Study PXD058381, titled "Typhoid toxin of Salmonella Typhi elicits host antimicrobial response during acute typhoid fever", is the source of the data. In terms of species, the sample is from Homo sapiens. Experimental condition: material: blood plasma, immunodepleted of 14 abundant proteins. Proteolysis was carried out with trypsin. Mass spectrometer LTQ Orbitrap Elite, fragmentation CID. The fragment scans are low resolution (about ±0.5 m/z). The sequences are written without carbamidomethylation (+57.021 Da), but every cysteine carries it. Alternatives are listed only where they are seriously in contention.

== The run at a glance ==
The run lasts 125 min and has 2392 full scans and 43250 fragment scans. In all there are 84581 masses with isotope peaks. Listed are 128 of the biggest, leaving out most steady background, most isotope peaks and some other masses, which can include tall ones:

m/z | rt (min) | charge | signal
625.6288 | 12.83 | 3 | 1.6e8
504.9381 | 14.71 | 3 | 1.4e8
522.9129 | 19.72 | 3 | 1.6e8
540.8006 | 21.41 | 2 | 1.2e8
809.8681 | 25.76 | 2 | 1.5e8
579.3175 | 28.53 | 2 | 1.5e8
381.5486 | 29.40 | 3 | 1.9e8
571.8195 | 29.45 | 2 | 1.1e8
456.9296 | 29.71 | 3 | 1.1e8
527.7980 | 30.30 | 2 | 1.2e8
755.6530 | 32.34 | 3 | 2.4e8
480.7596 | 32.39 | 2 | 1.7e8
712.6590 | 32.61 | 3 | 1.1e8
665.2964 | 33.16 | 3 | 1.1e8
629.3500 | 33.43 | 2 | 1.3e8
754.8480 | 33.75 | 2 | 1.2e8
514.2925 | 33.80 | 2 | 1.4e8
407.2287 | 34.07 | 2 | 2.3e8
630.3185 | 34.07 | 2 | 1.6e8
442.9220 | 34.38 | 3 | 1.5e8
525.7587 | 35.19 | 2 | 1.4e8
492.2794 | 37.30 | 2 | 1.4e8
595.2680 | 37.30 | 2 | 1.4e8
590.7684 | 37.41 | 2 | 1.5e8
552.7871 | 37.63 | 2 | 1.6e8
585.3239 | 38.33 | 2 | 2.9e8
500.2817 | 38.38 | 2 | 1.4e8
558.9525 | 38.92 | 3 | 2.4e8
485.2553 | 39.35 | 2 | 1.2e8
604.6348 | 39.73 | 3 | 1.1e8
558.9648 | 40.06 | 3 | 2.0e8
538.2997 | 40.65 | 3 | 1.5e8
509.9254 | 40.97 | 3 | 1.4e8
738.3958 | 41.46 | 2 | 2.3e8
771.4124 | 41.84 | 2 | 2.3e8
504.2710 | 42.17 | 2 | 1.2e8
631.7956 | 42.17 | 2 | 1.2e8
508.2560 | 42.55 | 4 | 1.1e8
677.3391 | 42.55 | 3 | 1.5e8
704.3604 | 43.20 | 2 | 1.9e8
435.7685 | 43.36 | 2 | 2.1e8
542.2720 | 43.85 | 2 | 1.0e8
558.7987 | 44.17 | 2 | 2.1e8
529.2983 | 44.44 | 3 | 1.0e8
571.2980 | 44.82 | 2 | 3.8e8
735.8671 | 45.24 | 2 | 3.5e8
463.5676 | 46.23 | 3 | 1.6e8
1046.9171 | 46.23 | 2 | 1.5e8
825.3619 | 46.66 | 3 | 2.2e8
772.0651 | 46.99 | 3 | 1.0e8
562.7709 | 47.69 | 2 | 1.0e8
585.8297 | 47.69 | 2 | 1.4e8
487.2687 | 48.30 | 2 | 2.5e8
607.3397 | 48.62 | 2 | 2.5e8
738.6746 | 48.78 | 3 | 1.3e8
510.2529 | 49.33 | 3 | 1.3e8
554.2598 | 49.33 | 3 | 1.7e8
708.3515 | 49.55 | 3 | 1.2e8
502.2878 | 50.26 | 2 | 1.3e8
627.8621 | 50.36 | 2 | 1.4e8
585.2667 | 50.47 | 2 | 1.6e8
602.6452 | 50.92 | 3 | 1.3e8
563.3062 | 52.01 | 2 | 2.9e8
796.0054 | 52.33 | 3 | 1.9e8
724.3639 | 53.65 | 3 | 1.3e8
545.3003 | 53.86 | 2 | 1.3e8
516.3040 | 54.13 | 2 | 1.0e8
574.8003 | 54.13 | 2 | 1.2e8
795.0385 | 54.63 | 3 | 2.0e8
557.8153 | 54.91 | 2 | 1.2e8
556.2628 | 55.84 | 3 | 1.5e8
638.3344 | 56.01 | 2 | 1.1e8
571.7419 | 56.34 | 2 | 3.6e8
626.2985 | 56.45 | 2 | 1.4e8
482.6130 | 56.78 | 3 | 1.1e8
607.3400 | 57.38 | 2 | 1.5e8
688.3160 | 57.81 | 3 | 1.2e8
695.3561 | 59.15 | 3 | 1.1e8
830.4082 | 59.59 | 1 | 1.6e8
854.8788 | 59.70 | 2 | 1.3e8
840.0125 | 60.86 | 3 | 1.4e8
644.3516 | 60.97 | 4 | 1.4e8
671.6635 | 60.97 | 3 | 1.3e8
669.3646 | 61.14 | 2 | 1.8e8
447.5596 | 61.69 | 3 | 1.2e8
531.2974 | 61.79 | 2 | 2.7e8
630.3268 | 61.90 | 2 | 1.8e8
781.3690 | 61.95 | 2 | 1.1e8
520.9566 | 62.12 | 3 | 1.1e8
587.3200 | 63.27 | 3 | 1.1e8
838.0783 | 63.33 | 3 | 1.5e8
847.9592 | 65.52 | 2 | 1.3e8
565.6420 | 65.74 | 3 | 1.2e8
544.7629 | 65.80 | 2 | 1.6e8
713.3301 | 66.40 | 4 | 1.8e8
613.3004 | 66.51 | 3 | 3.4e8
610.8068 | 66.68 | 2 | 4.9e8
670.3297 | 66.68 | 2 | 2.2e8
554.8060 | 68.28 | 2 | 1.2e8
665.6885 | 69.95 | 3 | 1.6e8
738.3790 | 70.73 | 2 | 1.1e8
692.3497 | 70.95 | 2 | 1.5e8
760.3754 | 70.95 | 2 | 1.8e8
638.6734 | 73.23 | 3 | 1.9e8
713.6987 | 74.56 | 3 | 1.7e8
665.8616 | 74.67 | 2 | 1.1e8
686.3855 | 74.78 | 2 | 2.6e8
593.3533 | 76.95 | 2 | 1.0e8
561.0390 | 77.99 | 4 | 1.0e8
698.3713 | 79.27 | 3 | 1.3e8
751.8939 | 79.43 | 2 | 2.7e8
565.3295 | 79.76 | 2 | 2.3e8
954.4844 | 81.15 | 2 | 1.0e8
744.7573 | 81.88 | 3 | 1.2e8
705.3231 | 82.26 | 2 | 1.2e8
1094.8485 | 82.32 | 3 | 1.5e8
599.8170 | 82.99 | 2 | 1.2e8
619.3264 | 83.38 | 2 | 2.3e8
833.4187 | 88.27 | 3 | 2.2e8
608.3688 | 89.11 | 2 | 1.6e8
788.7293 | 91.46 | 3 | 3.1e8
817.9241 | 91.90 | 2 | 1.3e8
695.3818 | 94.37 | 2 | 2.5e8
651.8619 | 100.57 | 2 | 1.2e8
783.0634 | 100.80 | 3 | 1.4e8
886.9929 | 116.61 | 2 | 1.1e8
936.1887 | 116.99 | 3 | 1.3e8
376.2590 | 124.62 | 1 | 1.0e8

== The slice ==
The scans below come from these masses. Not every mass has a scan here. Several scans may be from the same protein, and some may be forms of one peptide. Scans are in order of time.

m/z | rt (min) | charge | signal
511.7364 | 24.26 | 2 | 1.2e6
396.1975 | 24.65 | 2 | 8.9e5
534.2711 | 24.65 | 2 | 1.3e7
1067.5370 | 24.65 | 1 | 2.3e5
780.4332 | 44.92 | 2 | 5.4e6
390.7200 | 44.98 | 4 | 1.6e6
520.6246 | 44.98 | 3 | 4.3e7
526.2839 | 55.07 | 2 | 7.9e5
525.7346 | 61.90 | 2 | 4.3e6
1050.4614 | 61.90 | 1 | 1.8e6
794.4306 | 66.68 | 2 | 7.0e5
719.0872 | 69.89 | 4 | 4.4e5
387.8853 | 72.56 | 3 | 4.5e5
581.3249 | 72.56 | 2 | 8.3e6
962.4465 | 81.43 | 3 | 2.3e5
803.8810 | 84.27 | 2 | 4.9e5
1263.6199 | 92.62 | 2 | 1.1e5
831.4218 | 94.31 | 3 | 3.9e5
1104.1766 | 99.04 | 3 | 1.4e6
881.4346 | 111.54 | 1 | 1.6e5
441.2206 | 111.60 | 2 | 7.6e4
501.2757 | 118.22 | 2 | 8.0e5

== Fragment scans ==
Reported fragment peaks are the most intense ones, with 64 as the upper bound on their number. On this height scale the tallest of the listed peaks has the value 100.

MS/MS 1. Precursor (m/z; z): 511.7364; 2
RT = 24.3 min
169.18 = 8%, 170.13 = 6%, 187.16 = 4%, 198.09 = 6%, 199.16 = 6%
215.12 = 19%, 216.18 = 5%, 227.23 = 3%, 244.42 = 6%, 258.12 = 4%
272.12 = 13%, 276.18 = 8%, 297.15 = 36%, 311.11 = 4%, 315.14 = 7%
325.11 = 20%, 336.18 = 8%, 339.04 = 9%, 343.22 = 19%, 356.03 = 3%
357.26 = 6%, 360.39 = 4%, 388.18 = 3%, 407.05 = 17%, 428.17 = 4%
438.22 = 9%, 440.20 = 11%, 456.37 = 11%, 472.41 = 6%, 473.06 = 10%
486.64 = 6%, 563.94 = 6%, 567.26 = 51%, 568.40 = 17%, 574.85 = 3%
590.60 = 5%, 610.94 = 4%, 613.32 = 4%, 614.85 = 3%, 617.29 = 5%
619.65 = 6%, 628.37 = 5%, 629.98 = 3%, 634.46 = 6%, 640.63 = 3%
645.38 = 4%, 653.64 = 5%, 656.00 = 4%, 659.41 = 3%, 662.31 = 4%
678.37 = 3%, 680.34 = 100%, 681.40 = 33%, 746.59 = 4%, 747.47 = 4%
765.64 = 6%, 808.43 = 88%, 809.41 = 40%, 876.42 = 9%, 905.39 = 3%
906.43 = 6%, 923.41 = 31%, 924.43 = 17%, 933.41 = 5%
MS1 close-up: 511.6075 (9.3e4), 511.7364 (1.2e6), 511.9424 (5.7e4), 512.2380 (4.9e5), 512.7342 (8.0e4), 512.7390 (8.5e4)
Proposed peptide: VDGALCMEK 99%
From: Hemopexin (HPX, P02790)
What each peak is: 680.34 -> y5, 808.43 -> y7, 567.26 -> y4, 809.41 -> y7 M+1, 681.40 -> y5 M+1, 923.41 -> y8, 325.11 -> b4-18, 343.22 -> b4, 215.12 -> b2, 407.05 -> y3, 568.40 -> y4 M+1, 924.43 -> y8 M+1, 272.12 -> b3, 456.37 -> b5, 876.42 -> b8, 438.22 -> b5-18, 276.18 -> y2, 906.43 -> y8-17, 187.16 -> a2, 258.12 -> y2-18, 662.31 -> y5-18, 905.39 -> y8-18

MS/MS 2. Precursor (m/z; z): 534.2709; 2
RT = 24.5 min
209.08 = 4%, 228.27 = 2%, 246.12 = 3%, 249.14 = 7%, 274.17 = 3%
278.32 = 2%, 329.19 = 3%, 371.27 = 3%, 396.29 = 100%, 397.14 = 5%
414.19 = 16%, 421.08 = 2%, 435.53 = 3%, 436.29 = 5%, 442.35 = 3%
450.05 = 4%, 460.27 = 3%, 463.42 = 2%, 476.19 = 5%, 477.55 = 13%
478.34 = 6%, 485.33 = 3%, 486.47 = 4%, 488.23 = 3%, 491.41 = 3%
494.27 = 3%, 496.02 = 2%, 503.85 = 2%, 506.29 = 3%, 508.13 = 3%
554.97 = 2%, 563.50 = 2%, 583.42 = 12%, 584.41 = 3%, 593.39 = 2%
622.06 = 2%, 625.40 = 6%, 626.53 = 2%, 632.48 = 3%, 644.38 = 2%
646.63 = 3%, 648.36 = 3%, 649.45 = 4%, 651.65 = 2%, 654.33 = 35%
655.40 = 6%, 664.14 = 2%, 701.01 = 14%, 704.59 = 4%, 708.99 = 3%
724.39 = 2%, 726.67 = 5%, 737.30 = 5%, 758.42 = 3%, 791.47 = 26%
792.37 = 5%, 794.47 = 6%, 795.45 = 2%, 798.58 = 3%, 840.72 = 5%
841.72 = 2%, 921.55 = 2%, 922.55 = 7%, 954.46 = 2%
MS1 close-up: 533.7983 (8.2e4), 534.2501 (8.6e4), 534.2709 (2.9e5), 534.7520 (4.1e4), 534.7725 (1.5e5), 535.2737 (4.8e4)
Proposed peptide: LYHAFSAMK 99%
From: Plasma protease C1 inhibitor (SERPING1, P05155)
What each peak is: 396.29 -> b3-18 or y7^2, 654.33 -> y6, 791.47 -> y7, 414.19 -> b3, 477.55 -> y8^2, 583.42 -> y5, 249.14 -> a2, 655.40 -> y6 M+1, 436.29 -> y4, 792.37 -> y7 M+1, 584.41 -> y5 M+1, 632.48 -> b5, 485.33 -> b4, 278.32 -> y2, 921.55 -> b8, 954.46 -> y8

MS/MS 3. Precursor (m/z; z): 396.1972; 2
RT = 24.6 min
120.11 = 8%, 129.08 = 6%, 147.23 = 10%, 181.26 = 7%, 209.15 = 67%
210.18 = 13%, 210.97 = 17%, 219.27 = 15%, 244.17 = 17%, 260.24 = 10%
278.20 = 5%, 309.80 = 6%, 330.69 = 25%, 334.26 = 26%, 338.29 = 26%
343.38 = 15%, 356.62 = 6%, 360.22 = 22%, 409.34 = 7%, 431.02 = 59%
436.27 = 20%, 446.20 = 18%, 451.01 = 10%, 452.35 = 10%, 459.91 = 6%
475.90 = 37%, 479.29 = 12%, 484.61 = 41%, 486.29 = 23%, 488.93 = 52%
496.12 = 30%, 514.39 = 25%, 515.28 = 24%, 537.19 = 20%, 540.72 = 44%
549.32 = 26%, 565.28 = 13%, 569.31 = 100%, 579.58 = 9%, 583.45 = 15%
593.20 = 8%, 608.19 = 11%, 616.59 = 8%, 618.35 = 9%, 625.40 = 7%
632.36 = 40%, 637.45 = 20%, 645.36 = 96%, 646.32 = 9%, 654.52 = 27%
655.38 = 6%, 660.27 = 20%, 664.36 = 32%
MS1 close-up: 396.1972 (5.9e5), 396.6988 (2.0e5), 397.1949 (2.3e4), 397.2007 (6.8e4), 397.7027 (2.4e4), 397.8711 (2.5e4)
Compared with scan 2, this peptide measures about 276.15 Da lighter. The two peak together, so the shorter may have broken off the longer in the ion source. Shared peaks include scan 2's y2, y4, y5 and y6. Shifted by that mass: scan 2's b4 to 209.15 (b2 here), b8 to 645.36 (b6 here).
Proposed peptide: HAFSAMK 98%
From: Plasma protease C1 inhibitor (SERPING1, P05155)
What each peak is: 645.36 -> b6, 209.15 -> b2, 654.52 -> y6, 338.29 -> b3-18, 514.39 -> b5, 486.29 -> a5, 436.27 -> y4, 583.45 -> y5, 260.24 -> y2-18, 147.23 -> y1, 646.32 -> b6 M+1, 120.11 -> Imm-F, 181.26 -> a2, 129.08 -> y1-18, 655.38 -> y6 M+1, 278.20 -> y2

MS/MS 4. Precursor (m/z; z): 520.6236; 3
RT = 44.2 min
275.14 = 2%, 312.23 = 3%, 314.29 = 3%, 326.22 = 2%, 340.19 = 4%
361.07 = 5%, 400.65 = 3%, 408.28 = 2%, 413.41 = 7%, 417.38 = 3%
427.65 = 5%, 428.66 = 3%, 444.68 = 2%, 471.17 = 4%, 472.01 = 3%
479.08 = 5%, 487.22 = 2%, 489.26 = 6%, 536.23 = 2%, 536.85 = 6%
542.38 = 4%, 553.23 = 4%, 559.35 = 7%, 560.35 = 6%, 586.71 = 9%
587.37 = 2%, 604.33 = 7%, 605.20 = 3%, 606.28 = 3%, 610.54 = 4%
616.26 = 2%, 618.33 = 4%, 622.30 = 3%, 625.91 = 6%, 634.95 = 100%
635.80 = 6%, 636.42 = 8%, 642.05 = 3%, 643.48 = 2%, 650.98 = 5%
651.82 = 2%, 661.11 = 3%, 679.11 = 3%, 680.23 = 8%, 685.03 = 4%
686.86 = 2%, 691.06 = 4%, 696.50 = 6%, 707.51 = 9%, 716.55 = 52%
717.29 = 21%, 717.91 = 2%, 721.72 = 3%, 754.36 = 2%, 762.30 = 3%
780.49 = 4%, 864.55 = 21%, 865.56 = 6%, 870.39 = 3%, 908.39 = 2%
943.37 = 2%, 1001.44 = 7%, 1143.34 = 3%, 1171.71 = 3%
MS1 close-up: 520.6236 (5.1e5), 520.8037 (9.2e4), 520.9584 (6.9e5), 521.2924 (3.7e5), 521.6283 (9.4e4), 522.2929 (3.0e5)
Proposed peptide: KYPVAHFIDQTLK 99%
From: Plasma protease C1 inhibitor (SERPING1, P05155)
What each peak is: 634.95 -> y11^2, 716.55 -> y12^2, 717.29 -> y6, 864.55 -> y7, 707.51 -> b12^2 or y12-18^2, 586.71 -> y10^2, 604.33 -> y5, 559.35 -> b5, 1001.44 -> y8, 865.56 -> y7 M+1, 489.26 -> y4, 696.50 -> b6, 650.98 -> b11^2, 1171.71 -> y10, 605.20 -> y5 M+1, 275.14 -> b2-17

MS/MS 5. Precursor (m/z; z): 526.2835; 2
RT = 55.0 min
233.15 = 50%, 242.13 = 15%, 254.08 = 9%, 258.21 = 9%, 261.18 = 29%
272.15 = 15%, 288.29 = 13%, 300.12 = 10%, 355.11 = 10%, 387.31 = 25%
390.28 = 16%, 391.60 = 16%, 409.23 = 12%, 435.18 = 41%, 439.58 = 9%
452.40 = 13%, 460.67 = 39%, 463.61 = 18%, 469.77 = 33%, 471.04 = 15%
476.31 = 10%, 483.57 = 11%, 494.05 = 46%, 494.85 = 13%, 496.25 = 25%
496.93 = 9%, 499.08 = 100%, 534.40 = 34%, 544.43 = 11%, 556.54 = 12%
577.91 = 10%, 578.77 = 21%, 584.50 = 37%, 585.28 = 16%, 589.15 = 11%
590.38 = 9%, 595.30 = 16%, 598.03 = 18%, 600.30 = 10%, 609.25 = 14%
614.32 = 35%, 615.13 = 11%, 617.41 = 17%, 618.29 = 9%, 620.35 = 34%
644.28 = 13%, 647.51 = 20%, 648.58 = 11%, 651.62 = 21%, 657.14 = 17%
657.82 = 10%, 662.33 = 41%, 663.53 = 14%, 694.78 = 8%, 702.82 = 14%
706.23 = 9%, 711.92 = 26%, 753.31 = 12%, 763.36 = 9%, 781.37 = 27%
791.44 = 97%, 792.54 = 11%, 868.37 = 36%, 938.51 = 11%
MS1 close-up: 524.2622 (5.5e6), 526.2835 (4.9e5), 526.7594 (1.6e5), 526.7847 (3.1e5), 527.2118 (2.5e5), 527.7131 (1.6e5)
Proposed peptide: LFEQVM(ox)RI 99%
From: Myeloperoxidase (MPO, P05164)
What each peak is: 791.44 -> y6, 233.15 -> a2, 435.18 -> y3, 662.33 -> y5, 534.40 -> y4, 469.77 -> y7^2, 261.18 -> b2, 617.41 -> b5, 390.28 -> b3, 288.29 -> y2, 938.51 -> y7, 792.54 -> y6 M+1, 600.30 -> b5-17, 618.29 -> b5 M+1

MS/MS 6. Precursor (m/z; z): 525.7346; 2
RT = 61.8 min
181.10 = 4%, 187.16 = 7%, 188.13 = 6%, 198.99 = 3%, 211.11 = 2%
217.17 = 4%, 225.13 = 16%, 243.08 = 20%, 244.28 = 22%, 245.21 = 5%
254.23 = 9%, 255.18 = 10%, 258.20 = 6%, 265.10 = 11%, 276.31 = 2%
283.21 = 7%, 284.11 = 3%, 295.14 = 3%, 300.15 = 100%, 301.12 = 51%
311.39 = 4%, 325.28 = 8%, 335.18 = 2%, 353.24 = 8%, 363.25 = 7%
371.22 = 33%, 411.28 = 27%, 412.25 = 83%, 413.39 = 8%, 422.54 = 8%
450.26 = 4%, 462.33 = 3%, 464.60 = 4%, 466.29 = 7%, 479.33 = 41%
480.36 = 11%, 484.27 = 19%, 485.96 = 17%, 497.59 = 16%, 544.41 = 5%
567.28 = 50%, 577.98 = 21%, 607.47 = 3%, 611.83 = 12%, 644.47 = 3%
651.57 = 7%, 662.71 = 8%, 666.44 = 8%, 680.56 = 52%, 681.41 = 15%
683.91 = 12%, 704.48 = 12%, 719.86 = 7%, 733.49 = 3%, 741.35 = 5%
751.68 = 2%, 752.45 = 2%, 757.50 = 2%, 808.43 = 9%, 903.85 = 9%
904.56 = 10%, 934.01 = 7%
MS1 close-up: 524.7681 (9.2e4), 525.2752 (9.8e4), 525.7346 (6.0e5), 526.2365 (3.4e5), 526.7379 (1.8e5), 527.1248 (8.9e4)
Compared with scan 1, this peptide measures about 28.00 Da heavier. Shared peaks include scan 1's y2, y4, y5 and y7. Shifted by that mass: scan 1's b2 to 243.08, b3 to 300.15, b4 to 371.22, b5 to 484.27.
Proposed peptide: (fo)-VDGALCMEK 90%
From: Hemopexin (HPX, P02790)
What each peak is: 300.15 -> b3, 680.56 -> y5, 567.28 -> y4, 371.22 -> b4, 243.08 -> b2, 484.27 -> b5, 225.13 -> b2-18, 681.41 -> y5 M+1, 808.43 -> y7, 353.24 -> b4-18, 466.29 -> b5-18, 258.20 -> y2-18, 462.33 -> y8^2, 757.50 -> b7-18, 276.31 -> y2

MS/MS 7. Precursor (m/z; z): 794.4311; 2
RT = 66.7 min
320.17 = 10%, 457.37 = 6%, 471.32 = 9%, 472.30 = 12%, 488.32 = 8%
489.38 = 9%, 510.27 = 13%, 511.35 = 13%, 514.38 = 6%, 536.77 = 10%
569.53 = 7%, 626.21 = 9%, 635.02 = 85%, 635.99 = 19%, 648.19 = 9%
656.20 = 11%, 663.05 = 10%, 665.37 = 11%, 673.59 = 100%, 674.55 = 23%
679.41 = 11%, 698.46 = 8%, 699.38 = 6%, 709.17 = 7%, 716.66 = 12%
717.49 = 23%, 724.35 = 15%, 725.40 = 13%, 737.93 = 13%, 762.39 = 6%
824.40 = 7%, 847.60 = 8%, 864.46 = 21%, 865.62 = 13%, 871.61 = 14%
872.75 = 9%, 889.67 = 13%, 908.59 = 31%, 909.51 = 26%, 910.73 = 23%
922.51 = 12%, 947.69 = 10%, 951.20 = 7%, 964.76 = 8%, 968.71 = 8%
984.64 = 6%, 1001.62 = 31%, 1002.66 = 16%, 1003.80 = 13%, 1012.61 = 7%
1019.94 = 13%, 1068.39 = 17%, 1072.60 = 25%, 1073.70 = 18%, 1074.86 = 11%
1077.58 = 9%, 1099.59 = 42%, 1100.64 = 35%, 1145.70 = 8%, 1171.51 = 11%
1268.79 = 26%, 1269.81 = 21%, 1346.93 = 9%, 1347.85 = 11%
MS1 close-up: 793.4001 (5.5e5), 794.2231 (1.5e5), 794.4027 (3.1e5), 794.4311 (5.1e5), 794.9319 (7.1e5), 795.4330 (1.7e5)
Relative to scan 4, the neutral mass is about 28.00 Da heavier. Shared peaks include scan 4's y4, y6, y7, y8, y11^2 and y12^2. Shifted by that mass: that scan's b6 to 724.35.
Proposed peptide: (fo)-KYPVAHFIDQTLK 55%; or K(fo)YPVAHFIDQTLK 35%
From: Plasma protease C1 inhibitor (SERPING1, P05155)
What each peak is (top candidate): 635.02 -> y11^2, 1099.59 -> b9, 1100.64 -> b9 M+1, 1001.62 -> y8, 1268.79 -> y11, 1072.60 -> y9, 717.49 -> y6, 864.46 -> y7, 1269.81 -> y11 M+1, 1073.70 -> y9 M+1, 1002.66 -> y8 M+1, 724.35 -> b6, 871.61 -> b7, 865.62 -> y7 M+1, 472.30 -> y4-17, 716.66 -> y12^2, 536.77 -> y9^2, 320.17 -> b2, 872.75 -> b7 M+1, 471.32 -> y4-18, 489.38 -> y4, 488.32 -> a4, 569.53 -> b5-18

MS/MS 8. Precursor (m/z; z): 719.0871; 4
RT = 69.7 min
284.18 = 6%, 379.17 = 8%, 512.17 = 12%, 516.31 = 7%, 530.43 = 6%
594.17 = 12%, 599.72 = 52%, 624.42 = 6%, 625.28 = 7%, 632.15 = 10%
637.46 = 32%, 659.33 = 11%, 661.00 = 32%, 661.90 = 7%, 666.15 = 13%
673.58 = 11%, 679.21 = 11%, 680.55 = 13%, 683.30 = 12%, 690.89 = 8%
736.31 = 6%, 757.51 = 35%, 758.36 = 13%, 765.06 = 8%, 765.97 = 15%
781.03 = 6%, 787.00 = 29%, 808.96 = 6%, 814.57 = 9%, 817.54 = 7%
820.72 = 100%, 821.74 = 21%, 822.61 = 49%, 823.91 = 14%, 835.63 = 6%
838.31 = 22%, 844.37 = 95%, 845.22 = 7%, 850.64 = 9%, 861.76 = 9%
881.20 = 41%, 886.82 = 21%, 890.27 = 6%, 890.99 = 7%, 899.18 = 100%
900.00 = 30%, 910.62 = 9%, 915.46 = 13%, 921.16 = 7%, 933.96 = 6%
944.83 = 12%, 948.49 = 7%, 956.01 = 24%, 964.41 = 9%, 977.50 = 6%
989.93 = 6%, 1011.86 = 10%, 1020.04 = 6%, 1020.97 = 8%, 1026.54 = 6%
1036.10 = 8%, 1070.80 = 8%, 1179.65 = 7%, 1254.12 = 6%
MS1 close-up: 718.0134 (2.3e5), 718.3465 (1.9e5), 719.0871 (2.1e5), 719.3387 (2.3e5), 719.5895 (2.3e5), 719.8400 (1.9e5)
Proposed peptide: SGAQATW(diox)TELPWPHEKVDGALCMEK 85%
From: Hemopexin (HPX, P02790)
What each peak is: 820.72 -> y20^3, 899.18 -> y15^2, 844.37 -> y21^3, 599.72 -> y15^3, 757.51 -> y13^2, 637.46 -> y16^3, 787.00 -> y19^3, 886.82 -> y22^3, 850.64 -> y14^2, 910.62 -> y23^3, 964.41 -> b9, 1070.80 -> y18^2, 1179.65 -> y19^2, 516.31 -> b6, 1020.04 -> y17^2, 284.18 -> y4^2

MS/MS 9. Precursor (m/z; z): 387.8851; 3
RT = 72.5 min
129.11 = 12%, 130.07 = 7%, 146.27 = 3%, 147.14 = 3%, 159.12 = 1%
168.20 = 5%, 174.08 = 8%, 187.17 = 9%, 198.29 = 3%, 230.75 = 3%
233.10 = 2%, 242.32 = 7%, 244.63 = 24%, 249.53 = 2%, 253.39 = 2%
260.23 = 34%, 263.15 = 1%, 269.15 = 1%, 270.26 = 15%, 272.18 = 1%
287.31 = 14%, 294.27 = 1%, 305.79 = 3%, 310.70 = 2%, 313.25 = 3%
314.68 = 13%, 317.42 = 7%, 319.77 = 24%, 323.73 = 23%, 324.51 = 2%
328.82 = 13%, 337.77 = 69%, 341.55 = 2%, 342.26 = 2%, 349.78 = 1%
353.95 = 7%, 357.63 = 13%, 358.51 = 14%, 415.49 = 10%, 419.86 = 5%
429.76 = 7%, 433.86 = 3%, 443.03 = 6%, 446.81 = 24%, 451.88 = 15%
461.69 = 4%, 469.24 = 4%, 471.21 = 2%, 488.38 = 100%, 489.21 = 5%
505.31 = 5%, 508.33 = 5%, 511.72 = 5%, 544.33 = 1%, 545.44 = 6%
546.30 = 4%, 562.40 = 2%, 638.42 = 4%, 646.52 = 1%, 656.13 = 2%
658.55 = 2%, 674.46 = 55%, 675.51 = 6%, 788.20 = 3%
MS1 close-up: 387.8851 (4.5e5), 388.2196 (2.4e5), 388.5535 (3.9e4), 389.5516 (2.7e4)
Proposed peptide: RLWW(diox)LDLK 85%; or RLW(diox)WLDLK 5%
From: Hemopexin (HPX, P02790)
What each peak is (top candidate): 488.38 -> y4, 337.77 -> b4^2, 674.46 -> b4, 260.23 -> y2, 446.81 -> y6^2, 244.63 -> y4^2, 270.26 -> b2, 451.88 -> b6^2, 328.82 -> b4-18^2, 129.11 -> a1 or y1-18, 353.95 -> y5^2, 675.51 -> b4 M+1, 508.33 -> b7^2, 489.21 -> y4 M+1, 147.14 -> y1

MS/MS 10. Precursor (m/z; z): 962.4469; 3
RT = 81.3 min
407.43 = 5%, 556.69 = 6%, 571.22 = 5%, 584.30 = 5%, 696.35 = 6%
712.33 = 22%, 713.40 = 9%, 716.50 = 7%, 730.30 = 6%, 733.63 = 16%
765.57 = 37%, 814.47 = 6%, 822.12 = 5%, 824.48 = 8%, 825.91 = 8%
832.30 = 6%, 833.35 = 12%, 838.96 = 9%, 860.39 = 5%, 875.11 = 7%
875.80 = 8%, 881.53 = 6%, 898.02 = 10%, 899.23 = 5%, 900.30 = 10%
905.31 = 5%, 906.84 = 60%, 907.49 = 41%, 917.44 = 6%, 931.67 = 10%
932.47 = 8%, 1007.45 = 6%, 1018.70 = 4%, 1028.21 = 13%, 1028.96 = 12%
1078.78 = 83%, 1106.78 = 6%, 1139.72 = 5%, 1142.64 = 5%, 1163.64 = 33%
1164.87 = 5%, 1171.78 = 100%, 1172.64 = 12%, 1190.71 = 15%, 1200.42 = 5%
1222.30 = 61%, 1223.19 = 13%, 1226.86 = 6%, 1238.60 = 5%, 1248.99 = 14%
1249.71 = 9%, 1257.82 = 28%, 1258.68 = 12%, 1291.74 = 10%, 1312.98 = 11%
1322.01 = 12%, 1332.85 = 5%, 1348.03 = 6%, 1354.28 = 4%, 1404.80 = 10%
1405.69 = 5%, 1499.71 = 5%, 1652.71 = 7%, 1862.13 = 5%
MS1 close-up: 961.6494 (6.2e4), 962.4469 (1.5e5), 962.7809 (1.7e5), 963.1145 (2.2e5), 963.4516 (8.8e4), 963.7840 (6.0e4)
Proposed peptide: (fo)-SGAQATWTELPWPHEKVDGALCM(ox)EK 55%; or S(fo)GAQATWTELPWPHEKVDGALCM(ox)EK 25%
From: Hemopexin (HPX, P02790), if the peptide is right
What each peak is (top candidate): 1171.78 -> y19^2, 1078.78 -> y18^2, 1222.30 -> y20^2, 906.84 -> y15^2, 765.57 -> y13^2, 1257.82 -> y21^2, 712.33 -> b7-18, 1248.99 -> y21-18^2 or y21-17^2, 1028.21 -> y17^2, 1322.01 -> y22^2, 1312.98 -> y22-18^2 or y22-17^2, 898.02 -> y15-18^2, 838.96 -> y21^3, 713.40 -> b7-18 M+1, 824.48 -> y7, 696.35 -> y5, 814.47 -> b8-17, 881.53 -> y22^3, 730.30 -> b7, 905.31 -> y23^3, 1142.64 -> a11, 860.39 -> b15^2

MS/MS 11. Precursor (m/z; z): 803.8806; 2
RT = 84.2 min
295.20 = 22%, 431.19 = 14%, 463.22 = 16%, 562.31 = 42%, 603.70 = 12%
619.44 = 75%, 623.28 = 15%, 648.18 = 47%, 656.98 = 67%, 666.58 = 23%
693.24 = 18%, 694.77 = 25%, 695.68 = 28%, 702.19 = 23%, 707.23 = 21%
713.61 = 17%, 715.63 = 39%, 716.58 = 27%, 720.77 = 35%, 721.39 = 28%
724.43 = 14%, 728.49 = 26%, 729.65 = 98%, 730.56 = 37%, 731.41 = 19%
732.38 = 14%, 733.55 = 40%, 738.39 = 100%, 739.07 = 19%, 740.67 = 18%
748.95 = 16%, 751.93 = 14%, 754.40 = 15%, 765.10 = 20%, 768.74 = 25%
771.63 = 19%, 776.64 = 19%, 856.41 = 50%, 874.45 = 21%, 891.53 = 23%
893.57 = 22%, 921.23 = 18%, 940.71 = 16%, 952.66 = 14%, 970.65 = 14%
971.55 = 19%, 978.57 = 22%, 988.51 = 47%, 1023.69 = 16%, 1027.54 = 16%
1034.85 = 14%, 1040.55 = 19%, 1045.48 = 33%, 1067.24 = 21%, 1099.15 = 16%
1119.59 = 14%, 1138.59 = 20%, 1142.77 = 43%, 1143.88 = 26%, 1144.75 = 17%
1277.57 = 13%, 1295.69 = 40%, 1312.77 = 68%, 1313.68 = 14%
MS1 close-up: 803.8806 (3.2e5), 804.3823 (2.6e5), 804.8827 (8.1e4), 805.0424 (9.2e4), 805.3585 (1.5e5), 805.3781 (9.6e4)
Proposed peptide: SLGPNSCSANGPGLYL 90%
From: Hemopexin (HPX, P02790)
What each peak is: 619.44 -> y6, 1312.77 -> b14, 856.41 -> b9-18, 988.51 -> b10, 1142.77 -> b12, 562.31 -> y5, 1295.69 -> b14-17, 733.55 -> y7, 1045.48 -> b11, 1143.88 -> b12 M+1, 891.53 -> y9, 295.20 -> y2, 874.45 -> b9, 1138.59 -> y11, 971.55 -> b10-17, 1027.54 -> b11-18, 1313.68 -> b14 M+1

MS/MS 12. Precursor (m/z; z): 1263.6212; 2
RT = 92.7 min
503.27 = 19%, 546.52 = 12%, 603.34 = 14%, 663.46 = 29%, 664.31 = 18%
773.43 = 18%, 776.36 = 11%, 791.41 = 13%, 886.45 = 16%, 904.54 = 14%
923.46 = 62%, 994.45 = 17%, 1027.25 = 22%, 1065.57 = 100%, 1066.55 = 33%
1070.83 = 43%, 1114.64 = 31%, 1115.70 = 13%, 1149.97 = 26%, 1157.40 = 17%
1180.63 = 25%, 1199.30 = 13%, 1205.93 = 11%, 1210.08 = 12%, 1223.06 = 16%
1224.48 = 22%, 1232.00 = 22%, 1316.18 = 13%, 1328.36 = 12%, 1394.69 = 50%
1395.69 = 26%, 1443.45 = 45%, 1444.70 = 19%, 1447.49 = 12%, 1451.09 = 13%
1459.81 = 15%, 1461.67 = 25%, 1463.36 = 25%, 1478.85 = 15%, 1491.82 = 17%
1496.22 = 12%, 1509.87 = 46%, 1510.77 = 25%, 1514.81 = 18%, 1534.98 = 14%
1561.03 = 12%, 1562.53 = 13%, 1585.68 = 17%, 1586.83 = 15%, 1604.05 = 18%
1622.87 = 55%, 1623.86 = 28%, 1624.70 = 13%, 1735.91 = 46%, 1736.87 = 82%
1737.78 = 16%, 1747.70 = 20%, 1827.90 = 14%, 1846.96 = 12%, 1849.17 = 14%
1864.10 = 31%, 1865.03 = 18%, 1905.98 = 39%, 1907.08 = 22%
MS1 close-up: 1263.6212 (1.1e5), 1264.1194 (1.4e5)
Proposed peptide: EVGTPHGIILDS(fo)VDAAFICPGSSR 90%
From: Hemopexin (HPX, P02790)
What each peak is: 1065.57 -> y10, 923.46 -> y8, 1622.87 -> y15, 1394.69 -> y13, 1735.91 -> y16, 1509.87 -> y14, 1070.83 -> y20^2, 1905.98 -> y18, 1066.55 -> y10 M+1, 1114.64 -> b11-18, 1864.10 -> b18, 663.46 -> y6, 1623.86 -> y15 M+1, 1395.69 -> y13 M+1, 1180.63 -> y11, 1510.77 -> y14 M+1, 1461.67 -> b14, 1907.08 -> y18 M+1, 503.27 -> y5, 1865.03 -> b18 M+1, 773.43 -> b8-18, 1514.81 -> b15-18, 994.45 -> y9, 603.34 -> b6-18, 904.54 -> b9, 1115.70 -> b11-18 M+1, 1199.30 -> y23^2, 791.41 -> b8, 776.36 -> y7

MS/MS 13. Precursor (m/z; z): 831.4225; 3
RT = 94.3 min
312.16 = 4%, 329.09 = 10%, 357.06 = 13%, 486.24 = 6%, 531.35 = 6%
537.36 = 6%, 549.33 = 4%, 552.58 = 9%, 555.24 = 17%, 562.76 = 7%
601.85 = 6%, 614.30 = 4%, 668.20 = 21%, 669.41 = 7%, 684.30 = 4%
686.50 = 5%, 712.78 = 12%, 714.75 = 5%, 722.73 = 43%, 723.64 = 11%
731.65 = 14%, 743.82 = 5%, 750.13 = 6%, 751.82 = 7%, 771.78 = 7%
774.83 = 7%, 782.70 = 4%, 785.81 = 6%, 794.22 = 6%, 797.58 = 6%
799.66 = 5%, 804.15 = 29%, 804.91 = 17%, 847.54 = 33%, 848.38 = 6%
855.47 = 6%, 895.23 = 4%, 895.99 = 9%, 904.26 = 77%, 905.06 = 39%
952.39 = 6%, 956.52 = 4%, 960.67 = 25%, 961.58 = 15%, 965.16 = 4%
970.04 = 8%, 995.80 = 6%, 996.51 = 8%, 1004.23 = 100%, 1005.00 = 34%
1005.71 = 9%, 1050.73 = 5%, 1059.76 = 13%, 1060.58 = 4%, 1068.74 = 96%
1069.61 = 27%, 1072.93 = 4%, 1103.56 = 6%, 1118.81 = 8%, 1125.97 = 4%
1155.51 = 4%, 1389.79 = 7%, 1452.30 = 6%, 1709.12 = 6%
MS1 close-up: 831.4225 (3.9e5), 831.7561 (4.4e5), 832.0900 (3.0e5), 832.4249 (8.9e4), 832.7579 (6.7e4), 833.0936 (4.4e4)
Proposed peptide: (fo)-TNLESILSYPKDFTCVHQALK 80%
From: Plasma protease C1 inhibitor (SERPING1, P05155), if the peptide is right
What each peak is: 1004.23 -> y17^2, 1068.74 -> y18^2, 904.26 -> y15^2, 722.73 -> y12^2, 847.54 -> y14^2, 804.15 -> y13^2, 960.67 -> y16^2, 668.20 -> b6-18, 555.24 -> b5-18, 357.06 -> b3, 1059.76 -> y18-18^2, 712.78 -> y18^3, 329.09 -> a3, 552.58 -> y9^2, 1389.79 -> b12, 855.47 -> y7, 486.24 -> b4, 1103.56 -> y9, 956.52 -> y8

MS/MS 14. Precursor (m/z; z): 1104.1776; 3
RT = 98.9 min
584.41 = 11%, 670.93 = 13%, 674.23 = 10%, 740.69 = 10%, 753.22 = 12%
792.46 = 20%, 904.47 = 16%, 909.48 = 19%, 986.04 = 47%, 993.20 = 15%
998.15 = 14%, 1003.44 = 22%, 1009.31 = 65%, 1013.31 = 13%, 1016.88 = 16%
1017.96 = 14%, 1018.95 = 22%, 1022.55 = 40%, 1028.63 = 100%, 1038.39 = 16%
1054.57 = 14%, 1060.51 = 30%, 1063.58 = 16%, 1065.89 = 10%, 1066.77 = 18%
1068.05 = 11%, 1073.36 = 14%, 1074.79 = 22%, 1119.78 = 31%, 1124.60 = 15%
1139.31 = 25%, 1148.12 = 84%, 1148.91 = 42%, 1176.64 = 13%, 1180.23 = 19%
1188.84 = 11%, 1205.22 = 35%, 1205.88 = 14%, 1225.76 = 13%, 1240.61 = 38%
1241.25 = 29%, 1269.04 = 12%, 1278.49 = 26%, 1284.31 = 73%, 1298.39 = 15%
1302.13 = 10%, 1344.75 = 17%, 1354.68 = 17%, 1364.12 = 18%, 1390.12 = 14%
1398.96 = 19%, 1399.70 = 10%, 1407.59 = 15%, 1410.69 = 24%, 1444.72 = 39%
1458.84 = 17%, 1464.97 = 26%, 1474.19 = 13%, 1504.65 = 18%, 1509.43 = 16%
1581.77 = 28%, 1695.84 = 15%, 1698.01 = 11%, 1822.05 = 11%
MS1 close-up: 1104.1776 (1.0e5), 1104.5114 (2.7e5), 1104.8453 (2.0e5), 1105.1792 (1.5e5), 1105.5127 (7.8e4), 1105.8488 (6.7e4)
Proposed peptide: (fo)-SLGPNSCSANGPGLYLIHGPNLYCYSDVEK 65%; or S(fo)LGPNSCSANGPGLYLIHGPNLYCYSDVEK 15%
From: Hemopexin (HPX, P02790), if the peptide is right
What each peak is (top candidate): 1028.63 -> y28^3, 1148.12 -> y20^2, 1284.31 -> y23^2, 1009.31 -> y27^3, 986.04 -> y16^2, 1444.72 -> y12, 1240.61 -> y22^2, 1205.22 -> y21^2, 1119.78 -> y19^2, 1581.77 -> y13, 1464.97 -> y26^2, 1364.12 -> y24^2, 904.47 -> y15^2, 1063.58 -> y8, 1407.59 -> y25^2, 1124.60 -> b22^2, 1073.36 -> b11, 1176.64 -> y9, 1068.05 -> b21^2, 584.41 -> b6

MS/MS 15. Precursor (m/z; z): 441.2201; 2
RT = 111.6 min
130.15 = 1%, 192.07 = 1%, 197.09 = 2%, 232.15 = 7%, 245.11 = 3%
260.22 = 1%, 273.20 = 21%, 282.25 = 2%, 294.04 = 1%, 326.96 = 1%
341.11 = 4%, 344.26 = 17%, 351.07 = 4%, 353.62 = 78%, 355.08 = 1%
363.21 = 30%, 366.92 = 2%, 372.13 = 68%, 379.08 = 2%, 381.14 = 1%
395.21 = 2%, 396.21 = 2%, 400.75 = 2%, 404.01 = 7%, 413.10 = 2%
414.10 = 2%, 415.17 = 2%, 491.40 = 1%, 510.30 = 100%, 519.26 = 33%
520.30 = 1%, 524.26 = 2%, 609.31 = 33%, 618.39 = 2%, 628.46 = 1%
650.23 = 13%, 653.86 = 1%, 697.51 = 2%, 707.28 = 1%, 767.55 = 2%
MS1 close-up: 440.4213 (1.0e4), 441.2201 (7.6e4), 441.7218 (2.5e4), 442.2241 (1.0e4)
Proposed peptide: (fo)-FPVFMGR 90%
From: Plasma protease C1 inhibitor (SERPING1, P05155)
What each peak is: 510.30 -> y4, 353.62 -> y6^2, 372.13 -> b3, 519.26 -> b4, 609.31 -> y5, 363.21 -> y3, 273.20 -> b2, 344.26 -> a3, 650.23 -> b5, 232.15 -> y2, 245.11 -> a2, 707.28 -> b6, 520.30 -> b4 M+1

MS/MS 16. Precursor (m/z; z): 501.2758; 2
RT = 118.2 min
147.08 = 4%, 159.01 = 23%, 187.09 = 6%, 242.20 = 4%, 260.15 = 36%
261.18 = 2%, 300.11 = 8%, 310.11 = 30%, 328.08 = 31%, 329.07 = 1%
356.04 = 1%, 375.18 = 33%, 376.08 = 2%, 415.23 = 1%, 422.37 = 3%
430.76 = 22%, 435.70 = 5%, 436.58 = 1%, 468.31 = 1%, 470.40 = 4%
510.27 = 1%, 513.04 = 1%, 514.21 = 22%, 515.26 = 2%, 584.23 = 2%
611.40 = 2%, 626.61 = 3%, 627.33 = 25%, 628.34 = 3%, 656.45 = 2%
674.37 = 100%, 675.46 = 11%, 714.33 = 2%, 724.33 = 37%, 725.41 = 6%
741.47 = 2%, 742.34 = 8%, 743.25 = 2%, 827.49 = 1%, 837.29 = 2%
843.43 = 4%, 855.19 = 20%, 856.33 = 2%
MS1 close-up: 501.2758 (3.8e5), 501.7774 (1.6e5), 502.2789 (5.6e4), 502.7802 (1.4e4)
Against scan 9, this peptide measures about 160.10 Da lighter. The peaks in common include scan 9's y1 and y2. Moved by the same mass: that scan's b4 to 514.21 (b3 here).
Proposed peptide: (fo)-LWWLDLK 90%
From: Hemopexin (HPX, P02790)
What each peak is: 674.37 -> y5, 724.33 -> b5-18, 260.15 -> y2, 375.18 -> y3, 328.08 -> b2, 310.11 -> b2-18, 627.33 -> b4, 159.01 -> Imm-W, 514.21 -> b3, 430.76 -> y6^2, 675.46 -> y5 M+1, 742.34 -> b5, 300.11 -> a2, 725.41 -> b5-18 M+1, 843.43 -> y6-17, 470.40 -> y4-18, 242.20 -> y2-18, 147.08 -> y1, 628.34 -> b4 M+1, 515.26 -> b3 M+1, 656.45 -> y5-18, 743.25 -> b5 M+1, 376.08 -> y3 M+1

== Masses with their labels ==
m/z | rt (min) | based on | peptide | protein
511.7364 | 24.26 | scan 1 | VDGALCMEK | HPX
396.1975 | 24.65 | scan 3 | HAFSAMK | SERPING1
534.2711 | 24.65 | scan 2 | LYHAFSAMK | SERPING1
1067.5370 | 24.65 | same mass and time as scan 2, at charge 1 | LYHAFSAMK | SERPING1
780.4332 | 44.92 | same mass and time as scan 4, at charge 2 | KYPVAHFIDQTLK | SERPING1
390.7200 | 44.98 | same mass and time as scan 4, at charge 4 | KYPVAHFIDQTLK | SERPING1
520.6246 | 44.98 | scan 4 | KYPVAHFIDQTLK | SERPING1
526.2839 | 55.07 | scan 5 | LFEQVM(ox)RI | MPO
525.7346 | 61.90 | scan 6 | (fo)-VDGALCMEK | HPX
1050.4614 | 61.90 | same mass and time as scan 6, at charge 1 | (fo)-VDGALCMEK | HPX
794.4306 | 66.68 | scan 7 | (fo)-KYPVAHFIDQTLK (site uncertain) | SERPING1
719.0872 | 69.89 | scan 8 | SGAQATW(diox)TELPWPHEKVDGALCMEK | HPX
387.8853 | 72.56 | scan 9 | RLWW(diox)LDLK (site uncertain) | HPX
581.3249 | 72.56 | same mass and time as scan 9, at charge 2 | RLWW(diox)LDLK (site uncertain) | HPX
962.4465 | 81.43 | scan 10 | (fo)-SGAQATWTELPWPHEKVDGALCM(ox)EK (uncertain) | HPX, if the peptide is right
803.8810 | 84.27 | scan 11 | SLGPNSCSANGPGLYL | HPX
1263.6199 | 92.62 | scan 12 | EVGTPHGIILDS(fo)VDAAFICPGSSR | HPX
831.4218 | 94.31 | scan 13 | (fo)-TNLESILSYPKDFTCVHQALK (uncertain) | SERPING1, if the peptide is right
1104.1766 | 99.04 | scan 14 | (fo)-SLGPNSCSANGPGLYLIHGPNLYCYSDVEK (uncertain) | HPX, if the peptide is right
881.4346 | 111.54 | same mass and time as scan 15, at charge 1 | (fo)-FPVFMGR | SERPING1
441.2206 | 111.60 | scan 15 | (fo)-FPVFMGR | SERPING1
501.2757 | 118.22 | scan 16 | (fo)-LWWLDLK | HPX

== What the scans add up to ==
- Scans 1, 6, 8, 9, 11, 12 and 16: 6 peptides of Hemopexin (HPX, P02790). These scans cover residues 348-371 and 379-427 of its 462 residues. Scans 10 and 14 may belong here too.
- Scans 2, 3, 4, 7 and 15: 4 peptides of Plasma protease C1 inhibitor (SERPING1, P05155). These scans cover residues 153-161, 329-341 and 488-494 of its 500 residues. Scan 13 may belong here too.